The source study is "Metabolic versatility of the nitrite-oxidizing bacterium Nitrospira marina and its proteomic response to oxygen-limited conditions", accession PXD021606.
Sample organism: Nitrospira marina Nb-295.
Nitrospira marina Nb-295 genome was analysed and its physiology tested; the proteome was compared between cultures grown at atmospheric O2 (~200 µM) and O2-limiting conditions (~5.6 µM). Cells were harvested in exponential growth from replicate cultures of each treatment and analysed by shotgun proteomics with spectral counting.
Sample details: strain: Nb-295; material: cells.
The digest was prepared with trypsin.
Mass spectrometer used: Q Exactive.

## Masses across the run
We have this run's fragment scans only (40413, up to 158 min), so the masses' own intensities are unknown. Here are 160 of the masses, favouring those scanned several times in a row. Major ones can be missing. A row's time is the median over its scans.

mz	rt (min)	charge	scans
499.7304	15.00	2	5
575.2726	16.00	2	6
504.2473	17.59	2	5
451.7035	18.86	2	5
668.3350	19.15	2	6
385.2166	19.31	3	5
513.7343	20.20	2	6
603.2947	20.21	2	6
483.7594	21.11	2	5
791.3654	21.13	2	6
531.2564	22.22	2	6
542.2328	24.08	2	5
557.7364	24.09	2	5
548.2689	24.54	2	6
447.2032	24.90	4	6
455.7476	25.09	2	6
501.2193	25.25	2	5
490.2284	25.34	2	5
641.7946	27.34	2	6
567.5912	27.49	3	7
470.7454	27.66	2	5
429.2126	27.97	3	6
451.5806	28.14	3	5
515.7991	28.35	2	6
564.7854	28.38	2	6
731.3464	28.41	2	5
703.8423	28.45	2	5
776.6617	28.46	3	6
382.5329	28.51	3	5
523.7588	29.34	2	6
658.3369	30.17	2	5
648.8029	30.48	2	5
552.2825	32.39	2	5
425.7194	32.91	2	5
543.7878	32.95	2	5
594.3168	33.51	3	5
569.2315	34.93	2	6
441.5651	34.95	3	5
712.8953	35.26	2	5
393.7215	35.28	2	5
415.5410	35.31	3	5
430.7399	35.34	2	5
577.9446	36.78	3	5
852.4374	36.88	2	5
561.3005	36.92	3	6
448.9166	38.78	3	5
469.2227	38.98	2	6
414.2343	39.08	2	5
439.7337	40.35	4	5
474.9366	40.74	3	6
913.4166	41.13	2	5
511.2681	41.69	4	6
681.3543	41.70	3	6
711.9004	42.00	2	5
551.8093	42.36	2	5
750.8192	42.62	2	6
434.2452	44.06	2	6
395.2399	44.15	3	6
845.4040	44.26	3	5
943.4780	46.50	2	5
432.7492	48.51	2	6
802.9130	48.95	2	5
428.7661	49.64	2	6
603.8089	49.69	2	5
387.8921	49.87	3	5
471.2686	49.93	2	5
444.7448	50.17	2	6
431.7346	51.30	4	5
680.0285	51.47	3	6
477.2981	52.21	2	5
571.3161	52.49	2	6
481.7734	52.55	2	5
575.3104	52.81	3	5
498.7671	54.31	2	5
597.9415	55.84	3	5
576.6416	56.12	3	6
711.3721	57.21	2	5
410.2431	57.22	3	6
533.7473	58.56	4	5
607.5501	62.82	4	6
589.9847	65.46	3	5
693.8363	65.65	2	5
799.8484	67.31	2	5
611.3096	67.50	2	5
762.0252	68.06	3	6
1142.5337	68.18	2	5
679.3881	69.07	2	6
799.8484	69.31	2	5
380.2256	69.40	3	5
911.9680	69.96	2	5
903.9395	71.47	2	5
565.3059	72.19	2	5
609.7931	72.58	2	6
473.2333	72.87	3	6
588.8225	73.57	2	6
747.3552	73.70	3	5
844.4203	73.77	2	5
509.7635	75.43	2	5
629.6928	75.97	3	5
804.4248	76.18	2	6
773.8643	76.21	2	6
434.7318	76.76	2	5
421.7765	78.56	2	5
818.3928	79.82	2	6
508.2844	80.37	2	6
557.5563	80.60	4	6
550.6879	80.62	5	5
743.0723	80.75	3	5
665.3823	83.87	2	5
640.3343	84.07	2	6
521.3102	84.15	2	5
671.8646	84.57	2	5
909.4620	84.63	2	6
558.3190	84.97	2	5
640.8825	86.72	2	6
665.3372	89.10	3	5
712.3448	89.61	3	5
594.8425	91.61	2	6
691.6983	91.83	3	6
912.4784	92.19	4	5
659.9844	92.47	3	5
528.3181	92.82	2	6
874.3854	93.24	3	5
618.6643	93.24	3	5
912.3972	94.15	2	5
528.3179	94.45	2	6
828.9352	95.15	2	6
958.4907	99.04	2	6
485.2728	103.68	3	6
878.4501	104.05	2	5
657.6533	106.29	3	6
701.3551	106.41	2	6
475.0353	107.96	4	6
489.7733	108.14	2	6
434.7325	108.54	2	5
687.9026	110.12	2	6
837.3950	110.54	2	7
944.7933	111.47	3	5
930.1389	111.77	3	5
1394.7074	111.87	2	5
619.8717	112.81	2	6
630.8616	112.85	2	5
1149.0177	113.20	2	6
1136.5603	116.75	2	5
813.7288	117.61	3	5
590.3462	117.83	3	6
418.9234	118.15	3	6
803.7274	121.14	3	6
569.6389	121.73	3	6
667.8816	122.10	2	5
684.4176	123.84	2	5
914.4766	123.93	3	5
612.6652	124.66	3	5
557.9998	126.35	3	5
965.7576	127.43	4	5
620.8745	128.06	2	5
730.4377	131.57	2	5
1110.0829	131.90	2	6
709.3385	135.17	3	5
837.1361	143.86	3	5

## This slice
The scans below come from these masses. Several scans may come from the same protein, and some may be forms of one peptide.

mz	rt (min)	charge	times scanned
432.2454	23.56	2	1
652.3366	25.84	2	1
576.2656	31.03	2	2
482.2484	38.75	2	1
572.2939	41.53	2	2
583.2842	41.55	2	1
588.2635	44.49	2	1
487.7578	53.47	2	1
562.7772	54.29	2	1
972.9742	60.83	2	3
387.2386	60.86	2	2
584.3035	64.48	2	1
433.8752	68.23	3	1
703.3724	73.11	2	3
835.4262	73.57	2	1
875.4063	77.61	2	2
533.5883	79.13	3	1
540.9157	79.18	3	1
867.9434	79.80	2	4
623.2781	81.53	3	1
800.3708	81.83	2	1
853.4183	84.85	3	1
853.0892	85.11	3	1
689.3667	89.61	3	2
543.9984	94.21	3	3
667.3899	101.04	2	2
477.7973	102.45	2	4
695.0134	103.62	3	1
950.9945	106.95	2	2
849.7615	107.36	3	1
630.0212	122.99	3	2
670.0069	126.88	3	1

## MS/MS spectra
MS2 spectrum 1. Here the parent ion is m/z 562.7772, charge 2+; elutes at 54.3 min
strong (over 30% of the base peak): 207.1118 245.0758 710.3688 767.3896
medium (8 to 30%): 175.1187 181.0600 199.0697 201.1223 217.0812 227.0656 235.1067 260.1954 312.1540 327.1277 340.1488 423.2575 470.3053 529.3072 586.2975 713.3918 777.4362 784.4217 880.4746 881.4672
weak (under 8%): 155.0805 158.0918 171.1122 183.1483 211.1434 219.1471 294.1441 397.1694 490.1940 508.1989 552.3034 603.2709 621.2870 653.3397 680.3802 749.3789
Assignment: EDLGGTEYLK
ID confidence: 99%
Protein: Phosphoribosylformylglycinamidine synthase subunit PurL (purL, B3U4I2, Nitrospira defluvii)
Annotation: 260.1954 y2 +LK, 423.2575 y3 +Y, 552.3034 y4 +E, 710.3688 y6 +GT, 767.3896 y7 +G, 880.4746 y8 +L, 245.0758 b2 +ED, 749.3789 y7-H2O, 227.0656 b2-H2O, 340.1488 b3-H2O, 397.1694 b4-H2O, 217.0812 a2, 171.1122 internal LG

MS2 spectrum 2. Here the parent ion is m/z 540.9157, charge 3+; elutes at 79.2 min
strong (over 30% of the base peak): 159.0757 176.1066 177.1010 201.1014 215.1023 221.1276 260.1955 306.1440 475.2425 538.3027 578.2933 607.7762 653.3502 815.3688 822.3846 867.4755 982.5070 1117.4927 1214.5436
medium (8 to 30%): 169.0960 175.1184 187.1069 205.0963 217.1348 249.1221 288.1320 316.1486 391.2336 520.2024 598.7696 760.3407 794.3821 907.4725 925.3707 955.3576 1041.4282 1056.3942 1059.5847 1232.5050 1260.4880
Assignment: TGFTPGQENEFMIK, carrying a sodium ion in place of a proton (+21.982 Da) at an undetermined site
ID confidence: 90%
Protein: Putative Nitrite oxidoreductase, alpha subunit (NITMOv2_4033, A0A0K2GIJ5, Nitrospira moscoviensis)
Annotation: 260.1955 y2 +IK, 391.2336 y3 +M, 538.3027 y4 +F, 1117.4927 y9, 1214.5436 y10 +P, 607.7762 y10++, 760.3407 y13++ +GFT, 159.0757 b2 +TG, 306.1440 b3 +F, 598.7696 y10-H2O++, 288.1320 b3-H2O

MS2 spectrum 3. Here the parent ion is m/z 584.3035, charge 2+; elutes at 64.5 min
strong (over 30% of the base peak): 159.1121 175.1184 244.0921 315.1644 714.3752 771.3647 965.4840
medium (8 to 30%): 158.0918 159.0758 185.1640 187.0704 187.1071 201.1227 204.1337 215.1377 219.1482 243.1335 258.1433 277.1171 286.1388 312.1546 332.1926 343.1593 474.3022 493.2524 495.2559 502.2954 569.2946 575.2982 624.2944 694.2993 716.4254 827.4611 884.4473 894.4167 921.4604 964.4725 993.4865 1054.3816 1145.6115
Assignment: SVNELELSVR and a sodium ion in place of a proton (+21.982 Da), position not fixed by the fragments
ID confidence: 90%
Protein: DNA-directed RNA polymerase subunit alpha (rpoA, A0A0K2G9L2, Nitrospira moscoviensis)
Annotation: 175.1184 y1 +R, 474.3022 y4 +LSV, 716.4254 y6 +LE, 187.1071 b2 +SV, 694.2993 b6, 894.4167 b8 +LS, 993.4865 b9 +V, 158.0918 y1-NH3, 964.4725 y8-NH3, 159.1121 a2, 965.4840 a9, 575.2982 prec-H2O++

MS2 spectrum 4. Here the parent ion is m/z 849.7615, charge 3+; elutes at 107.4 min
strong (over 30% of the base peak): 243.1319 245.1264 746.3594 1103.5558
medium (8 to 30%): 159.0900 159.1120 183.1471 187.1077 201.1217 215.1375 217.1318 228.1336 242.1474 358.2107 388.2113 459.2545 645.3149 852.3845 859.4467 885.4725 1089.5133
Assignment: IELSSSQETEINLPFITADASGPK
ID confidence: 90%
Protein: Chaperone protein DnaK (dnaK, A0A0K2GDF1, Nitrospira moscoviensis)
Annotation: 388.2113 y4, 459.2545 y5 +A, 645.3149 y7 +AD, 746.3594 y8 +T, 859.4467 y9 +I, 1103.5558 y11 +PF, 243.1319 b2 +IE, 215.1375 a2, 201.1217 internal LS, 217.1318 internal PF-CO, 228.1336 internal IN, 245.1264 internal PF, 358.2107 internal LPF

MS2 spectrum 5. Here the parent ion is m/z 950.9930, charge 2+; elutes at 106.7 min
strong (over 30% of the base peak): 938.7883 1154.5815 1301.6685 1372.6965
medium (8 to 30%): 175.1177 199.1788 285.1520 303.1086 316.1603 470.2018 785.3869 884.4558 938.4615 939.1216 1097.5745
Assignment: ILGNMAFGGGVVAAYAAYR
ID confidence: 90%
Protein: Ubiquinol oxidase (Electrogenic, proton-motive force generating) (NSPZN2_160044, A0ABN7LFD5, Nitrospira defluvii)
Annotation: 175.1177 y1 +R, 785.3869 y7, 884.4558 y8 +V, 1097.5745 y11 +GGV, 1154.5815 y12 +G, 1301.6685 y13 +F, 1372.6965 y14 +A, 199.1788 a2, 285.1520 internal LGN, 303.1086 internal GNM

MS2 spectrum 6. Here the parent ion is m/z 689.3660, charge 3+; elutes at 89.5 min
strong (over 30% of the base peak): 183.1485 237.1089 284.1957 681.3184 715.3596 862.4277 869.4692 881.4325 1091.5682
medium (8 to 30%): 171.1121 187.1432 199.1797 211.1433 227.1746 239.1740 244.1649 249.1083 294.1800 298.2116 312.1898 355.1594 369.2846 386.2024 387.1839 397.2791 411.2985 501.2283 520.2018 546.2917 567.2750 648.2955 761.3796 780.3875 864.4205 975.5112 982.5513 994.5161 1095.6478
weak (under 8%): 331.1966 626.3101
Assignment: ITKAE[Carbamidomethyl]DGGIGARGPWEPVR
ID confidence: 20%
Other possibilities: ITKAED[Carbamidomethyl]GGIGARGPWEPVR - 10%; something unlisted - 70%
Protein: Putative Nitrite oxidoreductase, alpha subunit (NITMOv2_4033, A0A0K2GIJ5, Nitrospira moscoviensis), if the peptide is right
Annotation, assuming the first: 862.4277 y16++, 715.3596 b6, 187.1432 a2

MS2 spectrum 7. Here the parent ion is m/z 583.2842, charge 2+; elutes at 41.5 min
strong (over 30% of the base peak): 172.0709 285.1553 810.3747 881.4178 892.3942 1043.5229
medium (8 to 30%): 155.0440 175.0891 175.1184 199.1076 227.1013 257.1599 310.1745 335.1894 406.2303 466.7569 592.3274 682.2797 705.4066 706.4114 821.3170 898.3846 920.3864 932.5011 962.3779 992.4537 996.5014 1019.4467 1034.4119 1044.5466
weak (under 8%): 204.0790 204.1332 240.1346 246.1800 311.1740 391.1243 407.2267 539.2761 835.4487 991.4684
Assignment: GNLAPEGC[Carbamidomethyl]VVK + a sodium ion in place of a proton (+21.982 Da) (site open)
ID confidence: 90%
Protein: Dihydroxy-acid dehydratase (ilvD, D8PIK5, Nitrospira defluvii)
Annotation: 246.1800 y2 +VK, 810.3747 y7, 881.4178 y8 +A, 172.0709 b2 +GN, 285.1553 b3 +L, 821.3170 b8, 920.3864 b9 +V, 1019.4467 b10 +V, 155.0440 b2-NH3, 257.1599 a3, 892.3942 a9

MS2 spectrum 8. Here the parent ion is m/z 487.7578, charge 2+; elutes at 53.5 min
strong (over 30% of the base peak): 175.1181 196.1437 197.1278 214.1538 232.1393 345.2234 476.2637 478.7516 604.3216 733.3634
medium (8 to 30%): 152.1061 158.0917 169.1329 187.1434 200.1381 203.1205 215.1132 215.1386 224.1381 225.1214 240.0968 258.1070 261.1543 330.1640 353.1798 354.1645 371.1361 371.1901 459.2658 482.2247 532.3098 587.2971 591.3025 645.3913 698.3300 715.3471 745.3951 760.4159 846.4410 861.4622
Assignment: QLEQMLGR
ID confidence: 99%
Protein: Lon protease (lon, A0A0K2GCP9, Nitrospira moscoviensis)
Annotation: 175.1181 y1 +R, 232.1393 y2 +G, 345.2234 y3 +L, 476.2637 y4 +M, 604.3216 y5 +Q, 733.3634 y6 +E, 846.4410 y7 +L, 371.1901 b3 +QLE, 158.0917 y1-NH3, 215.1132 y2-NH3, 587.2971 y5-NH3, 715.3471 y6-H2O, 224.1381 b2-H2O, 225.1214 b2-NH3, 353.1798 b3-H2O, 354.1645 b3-NH3, 482.2247 b4-NH3, 214.1538 a2, 478.7516 prec-H2O++, 240.0968 internal EQ-H2O, 258.1070 internal EQ

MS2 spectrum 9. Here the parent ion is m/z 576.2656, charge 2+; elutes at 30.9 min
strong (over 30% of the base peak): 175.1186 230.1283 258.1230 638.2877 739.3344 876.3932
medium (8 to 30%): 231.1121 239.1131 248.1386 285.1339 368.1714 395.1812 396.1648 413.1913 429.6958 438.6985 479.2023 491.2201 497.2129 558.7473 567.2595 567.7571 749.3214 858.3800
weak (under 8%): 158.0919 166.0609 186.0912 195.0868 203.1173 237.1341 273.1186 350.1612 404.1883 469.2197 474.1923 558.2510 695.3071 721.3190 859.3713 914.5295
Assignment: QFHTFSNDR
ID confidence: 99%
Protein: Plastocyanin-like domain-containing protein (NITMOv2_3660, A0A0K2GHG0, Nitrospira moscoviensis)
Annotation: 175.1186 y1 +R, 404.1883 y3 +ND, 491.2201 y4 +S, 638.2877 y5 +F, 739.3344 y6 +T, 876.3932 y7 +H, 438.6985 y7++, 413.1913 b3 +QFH, 158.0919 y1-NH3, 273.1186 y2-NH3, 474.1923 y4-NH3, 721.3190 y6-H2O, 858.3800 y7-H2O, 859.3713 y7-NH3, 429.6958 y7-H2O++, 258.1230 b2-H2O, 395.1812 b3-H2O, 396.1648 b3-NH3, 497.2129 b4-NH3, 248.1386 a2, 567.2595 prec-H2O++, 239.1131 internal HT, 285.1339 internal FH, 567.7571 prec-H2O++ M+1

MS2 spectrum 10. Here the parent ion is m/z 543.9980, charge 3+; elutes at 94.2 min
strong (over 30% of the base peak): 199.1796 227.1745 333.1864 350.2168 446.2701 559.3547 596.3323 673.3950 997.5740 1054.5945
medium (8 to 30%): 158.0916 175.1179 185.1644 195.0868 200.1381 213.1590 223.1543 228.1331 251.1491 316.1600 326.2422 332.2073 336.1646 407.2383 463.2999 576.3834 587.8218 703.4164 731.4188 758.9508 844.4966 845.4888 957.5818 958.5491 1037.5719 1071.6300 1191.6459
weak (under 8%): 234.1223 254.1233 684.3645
Assignment: LLVLHGPNLNLLGTR
ID confidence: 99%
Protein: 3-dehydroquinate dehydratase (aroQ, A0ABM8RVF4, Nitrospira defluvii)
Annotation: 175.1179 y1 +R, 333.1864 y3 +GT, 446.2701 y4 +L, 559.3547 y5 +L, 673.3950 y6 +N, 997.5740 y9 +PNL, 1054.5945 y10 +G, 1191.6459 y11 +H, 596.3323 y11++, 758.9508 y14++ +LVL, 227.1745 b2 +LL, 326.2422 b3 +V, 576.3834 b5 +LH, 844.4966 b8 +GPN, 957.5818 b9 +L, 1071.6300 b10 +N, 158.0916 y1-NH3, 316.1600 y3-NH3, 1037.5719 y10-NH3, 587.8218 y11-NH3++, 199.1796 a2, 185.1644 internal LV-CO, 195.0868 internal HG, 200.1381 internal NL-CO, 213.1590 internal LV, 223.1543 internal LH-CO, 228.1331 internal NL, 251.1491 internal LH, 350.2168 internal VLH, 407.2383 internal VLHG, 463.2999 internal LVLH

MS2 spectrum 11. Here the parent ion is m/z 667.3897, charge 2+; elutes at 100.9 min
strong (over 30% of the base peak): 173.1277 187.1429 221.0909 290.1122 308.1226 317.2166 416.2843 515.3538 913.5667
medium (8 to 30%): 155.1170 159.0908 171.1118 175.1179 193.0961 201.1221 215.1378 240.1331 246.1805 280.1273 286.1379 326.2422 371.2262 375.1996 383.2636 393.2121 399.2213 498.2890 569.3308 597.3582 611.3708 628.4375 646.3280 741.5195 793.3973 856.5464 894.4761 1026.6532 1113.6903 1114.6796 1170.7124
Assignment: no confident match

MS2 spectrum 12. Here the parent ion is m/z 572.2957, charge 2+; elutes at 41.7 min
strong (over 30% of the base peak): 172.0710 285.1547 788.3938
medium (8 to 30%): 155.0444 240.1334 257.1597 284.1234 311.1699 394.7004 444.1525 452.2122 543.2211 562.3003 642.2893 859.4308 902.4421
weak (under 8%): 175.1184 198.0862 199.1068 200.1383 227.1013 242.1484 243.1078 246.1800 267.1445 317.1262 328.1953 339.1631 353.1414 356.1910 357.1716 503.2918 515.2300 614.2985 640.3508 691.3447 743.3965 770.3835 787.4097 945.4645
Against scan 7, the neutral mass is about 21.98 Da lighter. Shared peaks include that scan's b2, b3 and y2. Moved by the same mass: that scan's y7 to 788.3938, y8 to 859.4308.
Assignment: GNLAPEGC[Carbamidomethyl]VVK
ID confidence: 99%
Protein: Dihydroxy-acid dehydratase (ilvD, D8PIK5, Nitrospira defluvii)
Annotation: 246.1800 y2 +VK, 562.3003 y5 +GC[Carbamidomethyl]V, 691.3447 y6 +E, 788.3938 y7 +P, 394.7004 y7++, 859.4308 y8 +A, 172.0710 b2 +GN, 285.1547 b3 +L, 356.1910 b4 +A, 770.3835 y7-H2O, 155.0444 b2-NH3, 267.1445 b3-H2O, 339.1631 b4-NH3, 257.1597 a3, 328.1953 a4, 199.1068 internal PE-CO, 227.1013 internal PE, 284.1234 internal PEG, 317.1262 internal GC[Carbamidomethyl]V, 444.1525 internal PEGC[Carbamidomethyl], 543.2211 internal PEGC[Carbamidomethyl]V, 642.2893 internal PEGC[Carbamidomethyl]VV

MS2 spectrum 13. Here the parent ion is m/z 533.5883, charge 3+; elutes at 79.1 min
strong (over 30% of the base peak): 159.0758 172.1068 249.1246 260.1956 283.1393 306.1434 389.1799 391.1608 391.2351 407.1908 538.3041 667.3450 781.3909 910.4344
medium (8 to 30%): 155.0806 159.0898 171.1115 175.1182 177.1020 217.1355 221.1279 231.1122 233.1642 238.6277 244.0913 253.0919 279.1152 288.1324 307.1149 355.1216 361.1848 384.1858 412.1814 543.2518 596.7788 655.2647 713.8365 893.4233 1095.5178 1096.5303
Relative to scan 2, this peptide measures about 21.98 Da lighter. Recurring here: scan 2's b2, b3, y2, y3 and y4. Moved by the same mass, divided by the ion's charge: scan 2's y9 to 1095.5178, y10++ to 596.7788.
Assignment: TGFTPGQENEFMIK
ID confidence: 99%
Protein: Putative Nitrite oxidoreductase, alpha subunit (NITMOv2_4033, A0A0K2GIJ5, Nitrospira moscoviensis)
Annotation: 260.1956 y2 +IK, 391.2351 y3 +M, 538.3041 y4 +F, 667.3450 y5 +E, 781.3909 y6 +N, 910.4344 y7 +E, 1095.5178 y9 +GQ, 596.7788 y10++ +P, 159.0758 b2 +TG, 306.1434 b3 +F, 407.1908 b4 +T, 288.1324 b3-H2O, 389.1799 b4-H2O, 543.2518 b6-H2O, 155.0806 internal PG, 221.1279 internal FT-CO, 231.1122 internal FT-H2O, 244.0913 internal EN, 249.1246 internal FT, 279.1152 internal FM, 283.1393 internal PGQ, 384.1858 internal TPGQ, 391.1608 internal NEF, 412.1814 internal PGQE, 655.2647 internal PGQENE, 1096.5303 y9 M+1

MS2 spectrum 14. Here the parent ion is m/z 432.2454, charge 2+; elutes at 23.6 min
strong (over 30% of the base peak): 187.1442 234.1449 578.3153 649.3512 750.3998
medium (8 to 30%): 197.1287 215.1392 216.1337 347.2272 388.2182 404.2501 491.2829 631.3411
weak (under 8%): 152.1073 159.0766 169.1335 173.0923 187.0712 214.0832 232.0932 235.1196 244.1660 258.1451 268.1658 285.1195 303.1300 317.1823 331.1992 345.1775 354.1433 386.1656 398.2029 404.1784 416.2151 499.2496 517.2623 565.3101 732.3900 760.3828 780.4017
Assignment: ITASSGLSK
ID confidence: 99%
Protein: Chaperone protein DnaK (dnaK, A0A0K2GDF1, Nitrospira moscoviensis)
Annotation: 234.1449 y2 +SK, 347.2272 y3 +L, 404.2501 y4 +G, 491.2829 y5 +S, 578.3153 y6 +S, 649.3512 y7 +A, 750.3998 y8 +T, 215.1392 b2 +IT, 517.2623 b6, 216.1337 y2-H2O, 631.3411 y7-H2O, 732.3900 y8-H2O, 197.1287 b2-H2O, 268.1658 b3-H2O, 499.2496 b6-H2O, 187.1442 a2, 159.0766 internal AS, 173.0923 internal TA, 214.0832 internal SSG-H2O, 232.0932 internal SSG, 258.1451 internal SGL, 303.1300 internal ASSG, 345.1775 internal SSGL

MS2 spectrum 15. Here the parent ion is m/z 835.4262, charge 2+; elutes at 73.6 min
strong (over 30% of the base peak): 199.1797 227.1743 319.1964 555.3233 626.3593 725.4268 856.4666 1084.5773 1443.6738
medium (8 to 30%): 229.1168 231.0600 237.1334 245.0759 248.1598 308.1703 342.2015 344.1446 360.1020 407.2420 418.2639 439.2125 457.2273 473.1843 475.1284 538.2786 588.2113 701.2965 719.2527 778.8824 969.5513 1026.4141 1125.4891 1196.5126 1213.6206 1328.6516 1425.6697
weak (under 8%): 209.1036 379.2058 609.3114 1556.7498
Assignment: LIDDM[Oxidation]EVVREAITK plus a sodium ion in place of a proton (+21.982 Da), site not determined
ID confidence: 25%
Other possibilities: LIDM[Oxidation]DEVVREAITK and a sodium ion in place of a proton (+21.982 Da), position not fixed by the fragments - 15%; something unlisted - 60%
Annotation, assuming the first: 248.1598 y2 +TK, 1213.6206 y10, 1328.6516 y11 +D, 1443.6738 y12 +D, 1556.7498 y13 +I, 778.8824 y13++, 227.1743 b2 +LI, 342.2015 b3 +D, 457.2273 b4 +D, 1425.6697 y12-H2O, 199.1797 a2, 344.1446 internal IDD

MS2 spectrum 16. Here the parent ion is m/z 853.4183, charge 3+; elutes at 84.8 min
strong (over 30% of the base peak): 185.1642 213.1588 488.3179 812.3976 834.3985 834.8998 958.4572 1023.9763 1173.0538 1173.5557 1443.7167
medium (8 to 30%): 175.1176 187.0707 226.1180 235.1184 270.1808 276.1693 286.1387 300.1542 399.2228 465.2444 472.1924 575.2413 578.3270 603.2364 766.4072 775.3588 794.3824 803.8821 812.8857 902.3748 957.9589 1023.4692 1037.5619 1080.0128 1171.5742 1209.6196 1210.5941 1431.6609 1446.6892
Assignment: IVGEIMGNYHPHGDSAIYDTLVR picked at isotope +1
ID confidence: 75%
Other possibilities: IVGEIMGN[Deamidated]YHPHGDSAIYDTLVR - 10%
Protein: DNA gyrase subunit A (gyrA, A0A0K2G694, Nitrospira moscoviensis)
Annotation, assuming the first: 175.1176 y1 +R, 488.3179 y4 +TLV, 766.4072 y6 +YD, 1037.5619 y9 +SAI, 1209.6196 y11 +GD, 1443.7167 y13 +PH, 957.9589 y17++, 1023.4692 y18++ +M, 1080.0128 y19++ +I, 1173.0538 y21++ +GE, 213.1588 b2 +IV, 270.1808 b3 +G, 399.2228 b4 +E, 185.1642 a2, 187.0707 internal GE, 235.1184 internal HP, 286.1387 internal VGE, 300.1542 internal GEI, 472.1924 internal GNYH, 958.4572 y17++ M+1, 1023.9763 y18++ M+1, 1173.5557 y21++ M+1

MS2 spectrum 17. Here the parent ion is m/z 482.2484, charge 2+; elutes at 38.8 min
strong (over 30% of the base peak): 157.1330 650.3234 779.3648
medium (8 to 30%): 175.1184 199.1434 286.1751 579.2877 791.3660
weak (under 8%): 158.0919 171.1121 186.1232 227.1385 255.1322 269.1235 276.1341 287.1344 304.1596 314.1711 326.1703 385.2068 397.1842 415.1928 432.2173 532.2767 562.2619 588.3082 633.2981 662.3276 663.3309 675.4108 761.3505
Assignment: AIEAFQER
ID confidence: 99%
Protein: Uncharacterized protein (NSPZN2_11494, A0ABN7KWG7, Nitrospira defluvii)
Annotation: 175.1184 y1 +R, 304.1596 y2 +E, 432.2173 y3 +Q, 579.2877 y4 +F, 650.3234 y5 +A, 779.3648 y6 +E, 314.1711 b3 +AIE, 385.2068 b4 +A, 532.2767 b5 +F, 158.0919 y1-NH3, 287.1344 y2-NH3, 415.1928 y3-NH3, 562.2619 y4-NH3, 633.2981 y5-NH3, 761.3505 y6-H2O, 157.1330 a2, 286.1751 a3, 276.1341 internal FQ

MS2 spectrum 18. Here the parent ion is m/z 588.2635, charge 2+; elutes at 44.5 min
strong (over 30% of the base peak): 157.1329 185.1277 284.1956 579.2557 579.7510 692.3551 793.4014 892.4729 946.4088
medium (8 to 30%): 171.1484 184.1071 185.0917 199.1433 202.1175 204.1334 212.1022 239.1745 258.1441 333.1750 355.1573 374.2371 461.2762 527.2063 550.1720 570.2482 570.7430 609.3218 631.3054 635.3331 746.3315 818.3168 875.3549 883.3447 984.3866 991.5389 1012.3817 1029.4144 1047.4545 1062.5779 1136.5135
Assignment: QTAEDYLGEK with a sodium ion in place of a proton (+21.982 Da) (unlocalised)
ID confidence: 90%
Protein: Chaperone protein DnaK (dnaK, A0A0K2GDF1, Nitrospira moscoviensis)
Annotation: 333.1750 y3 +GEK, 609.3218 y5 +YL, 746.3315 y6 +D[Cation:Na], 946.4088 y8 +AE, 1047.4545 y9 +T, 1029.4144 b9, 258.1441 y2-H2O, 212.1022 b2-H2O, 550.1720 b5-NH3, 883.3447 b8-NH3, 1012.3817 b9-NH3, 202.1175 a2, 579.2557 prec-H2O++, 579.7510 prec-NH3++

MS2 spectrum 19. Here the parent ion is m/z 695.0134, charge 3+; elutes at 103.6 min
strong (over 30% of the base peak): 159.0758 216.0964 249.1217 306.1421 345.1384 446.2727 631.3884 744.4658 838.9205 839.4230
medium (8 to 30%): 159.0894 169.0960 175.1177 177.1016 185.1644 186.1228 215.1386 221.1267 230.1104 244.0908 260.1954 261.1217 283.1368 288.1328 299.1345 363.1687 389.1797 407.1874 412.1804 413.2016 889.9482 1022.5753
Against scan 13, this peptide measures about 484.28 Da heavier. The peaks in common include scan 13's b2, b3, b4 and y2. Shifted by that mass, divided by the ion's charge: that scan's y4 to 1022.5753 (y7 here), y10++ to 838.9205 (y13++ here).
Assignment: TGFTPGQENEFMIK[Carbamidomethyl]WLK
ID confidence: 90%
Protein: Putative Nitrite oxidoreductase, alpha subunit (NITMOv2_4033, A0A0K2GIJ5, Nitrospira moscoviensis)
Annotation: 260.1954 y2 +LK, 446.2727 y3 +W, 631.3884 y4 +K[Carbamidomethyl], 744.4658 y5 +I, 1022.5753 y7 +FM, 838.9205 y13++, 159.0758 b2 +TG, 306.1421 b3 +F, 407.1874 b4 +T, 288.1328 b3-H2O, 389.1797 b4-H2O, 216.0964 internal EN-CO, 221.1267 internal FT-CO, 244.0908 internal EN, 249.1217 internal FT, 283.1368 internal PGQ, 412.1804 internal PGQE, 159.0894 Imm-W, 839.4230 y13++ M+1

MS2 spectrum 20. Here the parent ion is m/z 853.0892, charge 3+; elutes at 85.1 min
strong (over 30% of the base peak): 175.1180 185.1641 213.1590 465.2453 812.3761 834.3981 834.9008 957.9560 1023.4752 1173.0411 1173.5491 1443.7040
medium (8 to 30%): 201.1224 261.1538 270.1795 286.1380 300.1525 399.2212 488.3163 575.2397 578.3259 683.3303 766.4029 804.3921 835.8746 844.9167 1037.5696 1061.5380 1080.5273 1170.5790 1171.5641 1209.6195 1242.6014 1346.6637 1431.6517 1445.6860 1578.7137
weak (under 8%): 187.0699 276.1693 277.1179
Assignment: IVGEIMGNYHPHGDSAIYDTLVR
ID confidence: 99%
Protein: DNA gyrase subunit A (gyrA, A0A0K2G694, Nitrospira moscoviensis)
Annotation: 175.1180 y1 +R, 488.3163 y4 +TLV, 766.4029 y6 +YD, 1037.5696 y9 +SAI, 1209.6195 y11 +GD, 1346.6637 y12 +H, 1443.7040 y13 +P, 957.9560 y17++, 1023.4752 y18++ +M, 1173.0411 y21++ +GEI, 213.1590 b2 +IV, 270.1795 b3 +G, 399.2212 b4 +E, 185.1641 a2, 187.0699 internal GE, 286.1380 internal VGE, 300.1525 internal GEI, 1173.5491 y21++ M+1

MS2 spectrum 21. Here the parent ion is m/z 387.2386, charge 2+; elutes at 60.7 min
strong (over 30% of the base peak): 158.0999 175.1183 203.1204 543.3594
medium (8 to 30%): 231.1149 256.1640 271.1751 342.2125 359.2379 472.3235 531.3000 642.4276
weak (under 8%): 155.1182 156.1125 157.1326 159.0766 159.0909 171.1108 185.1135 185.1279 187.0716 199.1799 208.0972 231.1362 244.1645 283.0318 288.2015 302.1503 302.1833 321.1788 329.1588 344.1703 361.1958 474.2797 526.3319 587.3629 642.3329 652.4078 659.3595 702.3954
Assignment: MVAIALR
ID confidence: 99%
Protein: ATP-dependent protease ATPase subunit HslU (hslU, A0ABM8QNK9, Nitrospira defluvii)
Annotation: 175.1183 y1 +R, 288.2015 y2 +L, 359.2379 y3 +A, 472.3235 y4 +I, 543.3594 y5 +A, 642.4276 y6 +V, 231.1149 b2 +MV, 302.1503 b3 +A, 271.1751 y2-NH3, 342.2125 y3-NH3, 526.3319 y5-NH3, 203.1204 a2, 157.1326 internal AI-CO, 171.1108 internal VA, 185.1279 internal AI, 256.1640 internal AIA

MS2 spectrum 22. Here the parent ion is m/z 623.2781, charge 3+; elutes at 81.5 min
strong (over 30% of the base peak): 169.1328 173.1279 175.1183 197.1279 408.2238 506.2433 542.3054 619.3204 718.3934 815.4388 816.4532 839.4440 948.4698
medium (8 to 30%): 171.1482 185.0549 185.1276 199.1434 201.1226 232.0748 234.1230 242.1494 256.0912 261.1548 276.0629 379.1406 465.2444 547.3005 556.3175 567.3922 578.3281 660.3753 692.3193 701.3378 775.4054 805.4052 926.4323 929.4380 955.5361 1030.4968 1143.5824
Assignment: DC[Carbamidomethyl]AFC[Carbamidomethyl]ALTLDHQNFR
ID confidence: 90%
Protein: Uncharacterized protein (NITMOv2_3622, A0A0K2GGQ1, Nitrospira moscoviensis)
Annotation: 175.1183 y1 +R, 701.3378 y5, 1030.4968 y8 +TLD, 1143.5824 y9 +L, 276.0629 b2 +DC[Carbamidomethyl]

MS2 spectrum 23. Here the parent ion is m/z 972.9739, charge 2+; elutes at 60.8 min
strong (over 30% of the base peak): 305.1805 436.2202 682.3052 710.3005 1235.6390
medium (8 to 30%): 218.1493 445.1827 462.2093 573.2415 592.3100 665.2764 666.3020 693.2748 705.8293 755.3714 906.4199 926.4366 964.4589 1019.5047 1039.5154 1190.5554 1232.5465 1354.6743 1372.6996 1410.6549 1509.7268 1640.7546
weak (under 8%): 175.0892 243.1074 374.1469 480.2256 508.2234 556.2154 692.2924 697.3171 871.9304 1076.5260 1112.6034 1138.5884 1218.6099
Assignment: AMGGQQHPVLGNYGVMSAK
ID confidence: 99%
Protein: Ubiquinol oxidase (Electrogenic, proton-motive force generating) (NSPZN2_160044, A0ABN7LFD5, Nitrospira defluvii)
Annotation: 218.1493 y2 +AK, 305.1805 y3 +S, 436.2202 y4 +M, 592.3100 y6 +GV, 755.3714 y7 +Y, 926.4366 y9 +GN, 1039.5154 y10 +L, 1138.5884 y11 +V, 1235.6390 y12 +P, 1372.6996 y13 +H, 871.9304 y17++, 445.1827 b5, 573.2415 b6 +Q, 710.3005 b7 +H, 906.4199 b9 +PV, 1019.5047 b10 +L, 1076.5260 b11 +G, 1410.6549 b14 +NYG, 705.8293 b14++, 1509.7268 b15 +V, 1640.7546 b16 +M, 1218.6099 y12-NH3, 556.2154 b6-NH3, 692.2924 b7-H2O, 693.2748 b7-NH3, 697.3171 b14-NH3++, 175.0892 a2, 682.3052 a7, 964.4589 prec-NH3++, 243.1074 internal GGQ, 374.1469 internal MGGQ

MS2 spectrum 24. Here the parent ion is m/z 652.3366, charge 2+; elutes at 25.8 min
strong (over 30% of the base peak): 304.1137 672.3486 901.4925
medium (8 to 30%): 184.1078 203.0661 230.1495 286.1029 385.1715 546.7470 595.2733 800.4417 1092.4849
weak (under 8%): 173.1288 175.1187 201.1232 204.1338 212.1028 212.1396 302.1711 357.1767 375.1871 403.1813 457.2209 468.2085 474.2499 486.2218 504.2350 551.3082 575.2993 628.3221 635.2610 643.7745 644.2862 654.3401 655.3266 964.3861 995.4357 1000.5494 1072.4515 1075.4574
Assignment: unidentified

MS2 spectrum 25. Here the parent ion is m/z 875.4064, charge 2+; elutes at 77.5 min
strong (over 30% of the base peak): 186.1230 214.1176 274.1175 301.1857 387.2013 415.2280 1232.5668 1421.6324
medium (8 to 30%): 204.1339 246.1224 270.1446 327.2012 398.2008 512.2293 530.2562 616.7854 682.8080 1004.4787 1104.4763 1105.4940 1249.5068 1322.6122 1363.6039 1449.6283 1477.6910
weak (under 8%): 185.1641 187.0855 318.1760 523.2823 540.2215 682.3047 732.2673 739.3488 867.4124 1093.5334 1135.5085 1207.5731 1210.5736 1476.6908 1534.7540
Assignment: SWLMPMHQTDSLPGK, carrying a sodium ion in place of a proton (+21.982 Da) at an undetermined site
ID confidence: 90%
Protein: Putative Nitrite oxidoreductase, alpha subunit (NITMOv2_4033, A0A0K2GIJ5, Nitrospira moscoviensis)
Annotation: 204.1339 y2 +GK, 301.1857 y3 +P, 867.4124 y8, 1004.4787 y9 +H, 1135.5085 y10 +M, 1232.5668 y11 +P, 616.7854 y11++, 1363.6039 y12 +M, 682.3047 y12++, 1476.6908 y13 +L, 274.1175 b2 +SW, 387.2013 b3 +L, 1249.5068 b10, 1449.6283 b12 +SL, 186.1230 y2-H2O, 246.1224 a2, 1421.6324 a12, 732.2673 internal PMHQTD[Cation:Na], 682.8080 y12++ M+1, 1477.6910 y13 M+1

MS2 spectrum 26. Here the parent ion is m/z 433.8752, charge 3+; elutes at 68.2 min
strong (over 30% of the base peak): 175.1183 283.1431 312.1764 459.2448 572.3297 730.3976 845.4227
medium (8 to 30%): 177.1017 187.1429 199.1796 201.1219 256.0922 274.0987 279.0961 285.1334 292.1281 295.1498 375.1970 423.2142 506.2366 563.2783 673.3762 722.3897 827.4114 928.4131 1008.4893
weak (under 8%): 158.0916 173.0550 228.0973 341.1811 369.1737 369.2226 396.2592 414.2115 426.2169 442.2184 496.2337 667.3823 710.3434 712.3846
Assignment: SGFYN[Deamidated]GTIFHR
ID confidence: 99%
Protein: Peptidyl-prolyl cis-trans isomerase (ppiA, D8PBF9, Nitrospira defluvii)
Annotation: 175.1183 y1 +R, 312.1764 y2 +H, 459.2448 y3 +F, 572.3297 y4 +I, 673.3762 y5 +T, 730.3976 y6 +G, 845.4227 y7 +N[Deamidated], 423.2142 y7++, 1008.4893 y8 +Y, 292.1281 b3 +SGF, 158.0916 y1-NH3, 295.1498 y2-NH3, 442.2184 y3-NH3, 712.3846 y6-H2O, 827.4114 y7-H2O, 414.2115 y7-H2O++, 496.2337 y8-NH3++, 173.0550 internal N[Deamidated]G, 279.0961 internal YN[Deamidated], 285.1334 internal FH

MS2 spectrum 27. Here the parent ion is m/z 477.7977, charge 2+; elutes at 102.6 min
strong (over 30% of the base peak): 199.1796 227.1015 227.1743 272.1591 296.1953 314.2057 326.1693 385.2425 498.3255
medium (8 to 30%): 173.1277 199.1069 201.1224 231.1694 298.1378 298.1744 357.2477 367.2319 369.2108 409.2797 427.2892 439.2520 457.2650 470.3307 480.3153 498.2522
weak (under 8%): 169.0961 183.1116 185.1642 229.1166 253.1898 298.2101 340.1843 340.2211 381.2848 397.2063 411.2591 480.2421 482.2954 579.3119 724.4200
Assignment: IISLAPEVL
ID confidence: 98%
Protein: 50S ribosomal subunit protein L14 (rplN, A0ABM8R868, Nitrospira defluvii)
Annotation: 231.1694 y2 +VL, 457.2650 y4 +PE, 227.1743 b2 +II, 314.2057 b3 +S, 427.2892 b4 +L, 498.3255 b5 +A, 724.4200 b7 +PE, 439.2520 y4-H2O, 296.1953 b3-H2O, 409.2797 b4-H2O, 480.3153 b5-H2O, 199.1796 a2, 470.3307 a5, 272.1591 internal SLA, 298.1378 internal APE, 326.1693 internal PEV, 369.2108 internal SLAP, 385.2425 internal ISLA, 397.2063 internal APEV

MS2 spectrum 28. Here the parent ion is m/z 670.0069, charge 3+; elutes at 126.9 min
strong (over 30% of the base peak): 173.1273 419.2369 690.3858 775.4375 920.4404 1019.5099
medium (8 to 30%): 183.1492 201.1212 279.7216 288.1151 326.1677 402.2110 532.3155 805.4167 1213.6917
Assignment: KVASEVC[Carbamidomethyl]TIVDDGTLPFR picked at isotope +1
ID confidence: 90%
Protein: Peptidase U62 (tldD, B3U4U3, Nitrospira defluvii)
Annotation: 419.2369 y3 +PFR, 532.3155 y4 +L, 690.3858 y6 +GT, 805.4167 y7 +D, 920.4404 y8 +D, 1019.5099 y9 +V, 402.2110 y3-NH3, 288.1151 internal ASE

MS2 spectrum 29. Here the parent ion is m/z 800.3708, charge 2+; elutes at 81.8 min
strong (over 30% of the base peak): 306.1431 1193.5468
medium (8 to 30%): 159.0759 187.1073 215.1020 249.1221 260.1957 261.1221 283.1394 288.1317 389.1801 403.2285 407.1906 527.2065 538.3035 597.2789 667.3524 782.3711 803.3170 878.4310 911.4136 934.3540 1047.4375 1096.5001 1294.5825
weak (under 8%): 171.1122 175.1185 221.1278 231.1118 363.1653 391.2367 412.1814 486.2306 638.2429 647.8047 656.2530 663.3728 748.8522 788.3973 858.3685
Against scan 13, the neutral mass is about 0.98 Da heavier. Recurring here: that scan's b2, b3, b4, y2, y3, y4 and y5. Moved by the same mass, divided by the ion's charge: scan 13's y6 to 782.3711, y7 to 911.4136, y9 to 1096.5001, y10++ to 597.2789.
Assignment: TGFTPGQEN[Deamidated]EFMIK
ID confidence: 99%
Protein: Putative Nitrite oxidoreductase, alpha subunit (NITMOv2_4033, A0A0K2GIJ5, Nitrospira moscoviensis)
Annotation: 260.1957 y2 +IK, 391.2367 y3 +M, 538.3035 y4 +F, 667.3524 y5 +E, 782.3711 y6 +N[Deamidated], 911.4136 y7 +E, 1096.5001 y9 +GQ, 1193.5468 y10 +P, 597.2789 y10++, 1294.5825 y11 +T, 647.8047 y11++, 159.0759 b2 +TG, 306.1431 b3 +F, 407.1906 b4 +T, 288.1317 b3-H2O, 389.1801 b4-H2O, 486.2306 b5-H2O, 221.1278 internal FT-CO, 231.1118 internal FT-H2O, 249.1221 internal FT, 283.1394 internal PGQ, 412.1814 internal PGQE, 527.2065 internal PGQEN[Deamidated], 656.2530 internal PGQEN[Deamidated]E

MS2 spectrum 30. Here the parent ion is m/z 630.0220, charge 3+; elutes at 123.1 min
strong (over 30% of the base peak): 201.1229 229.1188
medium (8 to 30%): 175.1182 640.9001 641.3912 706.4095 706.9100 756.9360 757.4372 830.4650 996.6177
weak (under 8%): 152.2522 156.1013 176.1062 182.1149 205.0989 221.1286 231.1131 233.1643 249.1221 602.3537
Assignment: DIFTMGARPIALLNSLR
ID confidence: 90%
Protein: Phosphoribosylformylglycinamidine synthase subunit PurL (purL, B3U4I2, Nitrospira defluvii)
Annotation: 175.1182 y1 +R, 602.3537 y5, 996.6177 y9, 640.9001 y12++ +GAR, 706.4095 y13++ +M, 756.9360 y14++ +T, 830.4650 y15++ +F, 229.1188 b2 +DI, 201.1229 a2, 221.1286 internal FT-CO, 231.1131 internal FT-H2O, 249.1221 internal FT, 757.4372 y14++ M+1

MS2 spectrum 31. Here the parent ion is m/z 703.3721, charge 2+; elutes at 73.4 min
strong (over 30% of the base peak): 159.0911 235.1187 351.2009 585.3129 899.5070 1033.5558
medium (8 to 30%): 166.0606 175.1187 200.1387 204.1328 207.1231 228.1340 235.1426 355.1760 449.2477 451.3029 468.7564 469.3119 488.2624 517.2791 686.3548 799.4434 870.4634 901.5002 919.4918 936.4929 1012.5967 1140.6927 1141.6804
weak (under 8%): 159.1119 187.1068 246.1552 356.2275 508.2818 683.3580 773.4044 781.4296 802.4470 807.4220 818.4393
Assignment: VAW[Oxidation]PHLTPHFGK
ID confidence: 55%
Other possibilities: something unlisted - 45%
Protein: Plastocyanin-like domain-containing protein (NITMOv2_3660, A0A0K2GHG0, Nitrospira moscoviensis), if the peptide is right
Annotation: 204.1328 y2 +GK, 351.2009 y3 +F, 488.2624 y4 +H, 585.3129 y5 +P, 686.3548 y6 +T, 799.4434 y7 +L, 936.4929 y8 +H, 468.7564 y8++, 1033.5558 y9 +P, 517.2791 y9++, 187.1068 y2-NH3, 781.4296 y7-H2O, 508.2818 y9-H2O++, 355.1760 b3-H2O, 207.1231 internal PH-CO, 235.1187 internal PH, 449.2477 internal PHLT, 683.3580 internal PHLTPH, 159.0911 Imm-W

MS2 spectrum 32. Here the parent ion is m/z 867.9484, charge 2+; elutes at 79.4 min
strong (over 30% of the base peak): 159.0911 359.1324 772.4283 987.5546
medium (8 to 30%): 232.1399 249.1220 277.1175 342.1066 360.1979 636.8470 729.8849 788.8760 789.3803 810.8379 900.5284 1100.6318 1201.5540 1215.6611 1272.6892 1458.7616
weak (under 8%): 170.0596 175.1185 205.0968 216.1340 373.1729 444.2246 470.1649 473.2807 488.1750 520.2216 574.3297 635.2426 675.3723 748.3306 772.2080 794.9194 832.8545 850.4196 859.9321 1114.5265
Assignment: FEWGDLSKPTTLQGR
ID confidence: 90%
Protein: Uncharacterized protein (NSPZN2_11494, A0ABN7KWG7, Nitrospira defluvii)
Annotation: 175.1185 y1 +R, 232.1399 y2 +G, 360.1979 y3 +Q, 473.2807 y4 +L, 574.3297 y5 +T, 675.3723 y6 +T, 772.4283 y7 +P, 900.5284 y8 +K, 987.5546 y9 +S, 1100.6318 y10 +L, 1215.6611 y11 +D, 1272.6892 y12 +G, 636.8470 y12++, 1458.7616 y13 +W, 729.8849 y13++, 277.1175 b2 +FE, 520.2216 b4 +WG, 635.2426 b5 +D, 748.3306 b6 +L, 249.1220 a2, 216.1340 internal SK, 359.1324 internal WGD, 373.1729 internal GDLS, 488.1750 internal EWGD, 159.0911 Imm-W

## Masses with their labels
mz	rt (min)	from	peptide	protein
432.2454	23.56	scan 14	ITASSGLSK	dnaK
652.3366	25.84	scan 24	unassigned	-
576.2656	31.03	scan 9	QFHTFSNDR	Plastocyanin-like domain-containing protein (A0A0K2GHG0)
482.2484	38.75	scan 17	AIEAFQER	Uncharacterized protein (A0ABN7KWG7)
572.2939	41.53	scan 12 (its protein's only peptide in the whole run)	GNLAPEGC[Carbamidomethyl]VVK	ilvD (rests on one peptide)
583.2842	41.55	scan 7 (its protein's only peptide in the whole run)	GNLAPEGC[Carbamidomethyl]VVK with a sodium ion in place of a proton (+21.982 Da) (unlocalised)	ilvD (rests on one peptide)
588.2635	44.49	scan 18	QTAEDYLGEK plus a sodium ion in place of a proton (+21.982 Da), site not determined	dnaK
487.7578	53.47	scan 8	QLEQMLGR	lon
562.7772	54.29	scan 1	EDLGGTEYLK	purL
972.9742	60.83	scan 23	AMGGQQHPVLGNYGVMSAK	Ubiquinol oxidase (Electrogenic, proton-motive force generating) (A0ABN7LFD5)
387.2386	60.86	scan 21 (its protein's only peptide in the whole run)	MVAIALR	hslU (rests on one peptide)
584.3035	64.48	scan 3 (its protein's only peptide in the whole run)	SVNELELSVR with a sodium ion in place of a proton (+21.982 Da) (unlocalised)	rpoA (rests on one peptide)
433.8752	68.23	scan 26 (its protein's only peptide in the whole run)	SGFYN[Deamidated]GTIFHR	ppiA (rests on one peptide)
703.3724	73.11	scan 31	VAW[Oxidation]PHLTPHFGK (uncertain)	Plastocyanin-like domain-containing protein (A0A0K2GHG0), if the peptide is right
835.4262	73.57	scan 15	LIDDM[Oxidation]EVVREAITK + a sodium ion in place of a proton (+21.982 Da) (site open) (only a guess)	-
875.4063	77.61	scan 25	SWLMPMHQTDSLPGK with a sodium ion in place of a proton (+21.982 Da) (unlocalised)	Putative Nitrite oxidoreductase, alpha subunit (A0A0K2GIJ5)
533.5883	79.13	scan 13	TGFTPGQENEFMIK	Putative Nitrite oxidoreductase, alpha subunit (A0A0K2GIJ5)
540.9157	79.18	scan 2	TGFTPGQENEFMIK + a sodium ion in place of a proton (+21.982 Da) (site open)	Putative Nitrite oxidoreductase, alpha subunit (A0A0K2GIJ5)
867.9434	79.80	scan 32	FEWGDLSKPTTLQGR	Uncharacterized protein (A0ABN7KWG7)
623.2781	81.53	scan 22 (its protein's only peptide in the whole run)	DC[Carbamidomethyl]AFC[Carbamidomethyl]ALTLDHQNFR	Uncharacterized protein (A0A0K2GGQ1) (rests on one peptide)
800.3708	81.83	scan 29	TGFTPGQEN[Deamidated]EFMIK	Putative Nitrite oxidoreductase, alpha subunit (A0A0K2GIJ5)
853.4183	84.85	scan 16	IVGEIMGNYHPHGDSAIYDTLVR picked at isotope +1 (uncertain)	gyrA
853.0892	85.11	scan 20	IVGEIMGNYHPHGDSAIYDTLVR	gyrA
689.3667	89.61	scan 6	ITKAE[Carbamidomethyl]DGGIGARGPWEPVR (only a guess)	Putative Nitrite oxidoreductase, alpha subunit (A0A0K2GIJ5), if the peptide is right
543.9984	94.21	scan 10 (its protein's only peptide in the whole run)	LLVLHGPNLNLLGTR	aroQ (rests on one peptide)
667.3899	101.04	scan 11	unassigned	-
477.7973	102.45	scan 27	IISLAPEVL	rplN
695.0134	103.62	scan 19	TGFTPGQENEFMIK[Carbamidomethyl]WLK	Putative Nitrite oxidoreductase, alpha subunit (A0A0K2GIJ5)
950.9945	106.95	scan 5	ILGNMAFGGGVVAAYAAYR	Ubiquinol oxidase (Electrogenic, proton-motive force generating) (A0ABN7LFD5)
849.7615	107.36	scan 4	IELSSSQETEINLPFITADASGPK	dnaK
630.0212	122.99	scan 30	DIFTMGARPIALLNSLR	purL
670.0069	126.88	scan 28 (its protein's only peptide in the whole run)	KVASEVC[Carbamidomethyl]TIVDDGTLPFR picked at isotope +1	tldD (rests on one peptide)

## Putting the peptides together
- Scans 1 and 30: 2 peptides of Phosphoribosylformylglycinamidine synthase subunit PurL (purL, B3U4I2, Nitrospira defluvii). These scans cover residues 115-131 and 582-591 of its 748 residues.
- Scans 2, 13, 19, 25 and 29: 3 peptides of Putative Nitrite oxidoreductase, alpha subunit (NITMOv2_4033, A0A0K2GIJ5, Nitrospira moscoviensis). These scans cover residues 1059-1073 and 1121-1137 of its 1145 residues. Scan 6 may belong here too.
- Scans 4, 14 and 18: 3 peptides of Chaperone protein DnaK (dnaK, A0A0K2GDF1, Nitrospira moscoviensis). These scans cover residues 125-134, 266-289 and 496-504 of its 639 residues.
- Scans 5 and 23: 2 peptides of Ubiquinol oxidase (Electrogenic, proton-motive force generating) (NSPZN2_160044, A0ABN7LFD5, Nitrospira defluvii). These scans cover residues 272-290 and 416-434 of its 639 residues.
- Scans 17 and 32: 2 peptides of Uncharacterized protein (NSPZN2_11494, A0ABN7KWG7, Nitrospira defluvii). These scans cover residues 26-48 of its 224 residues.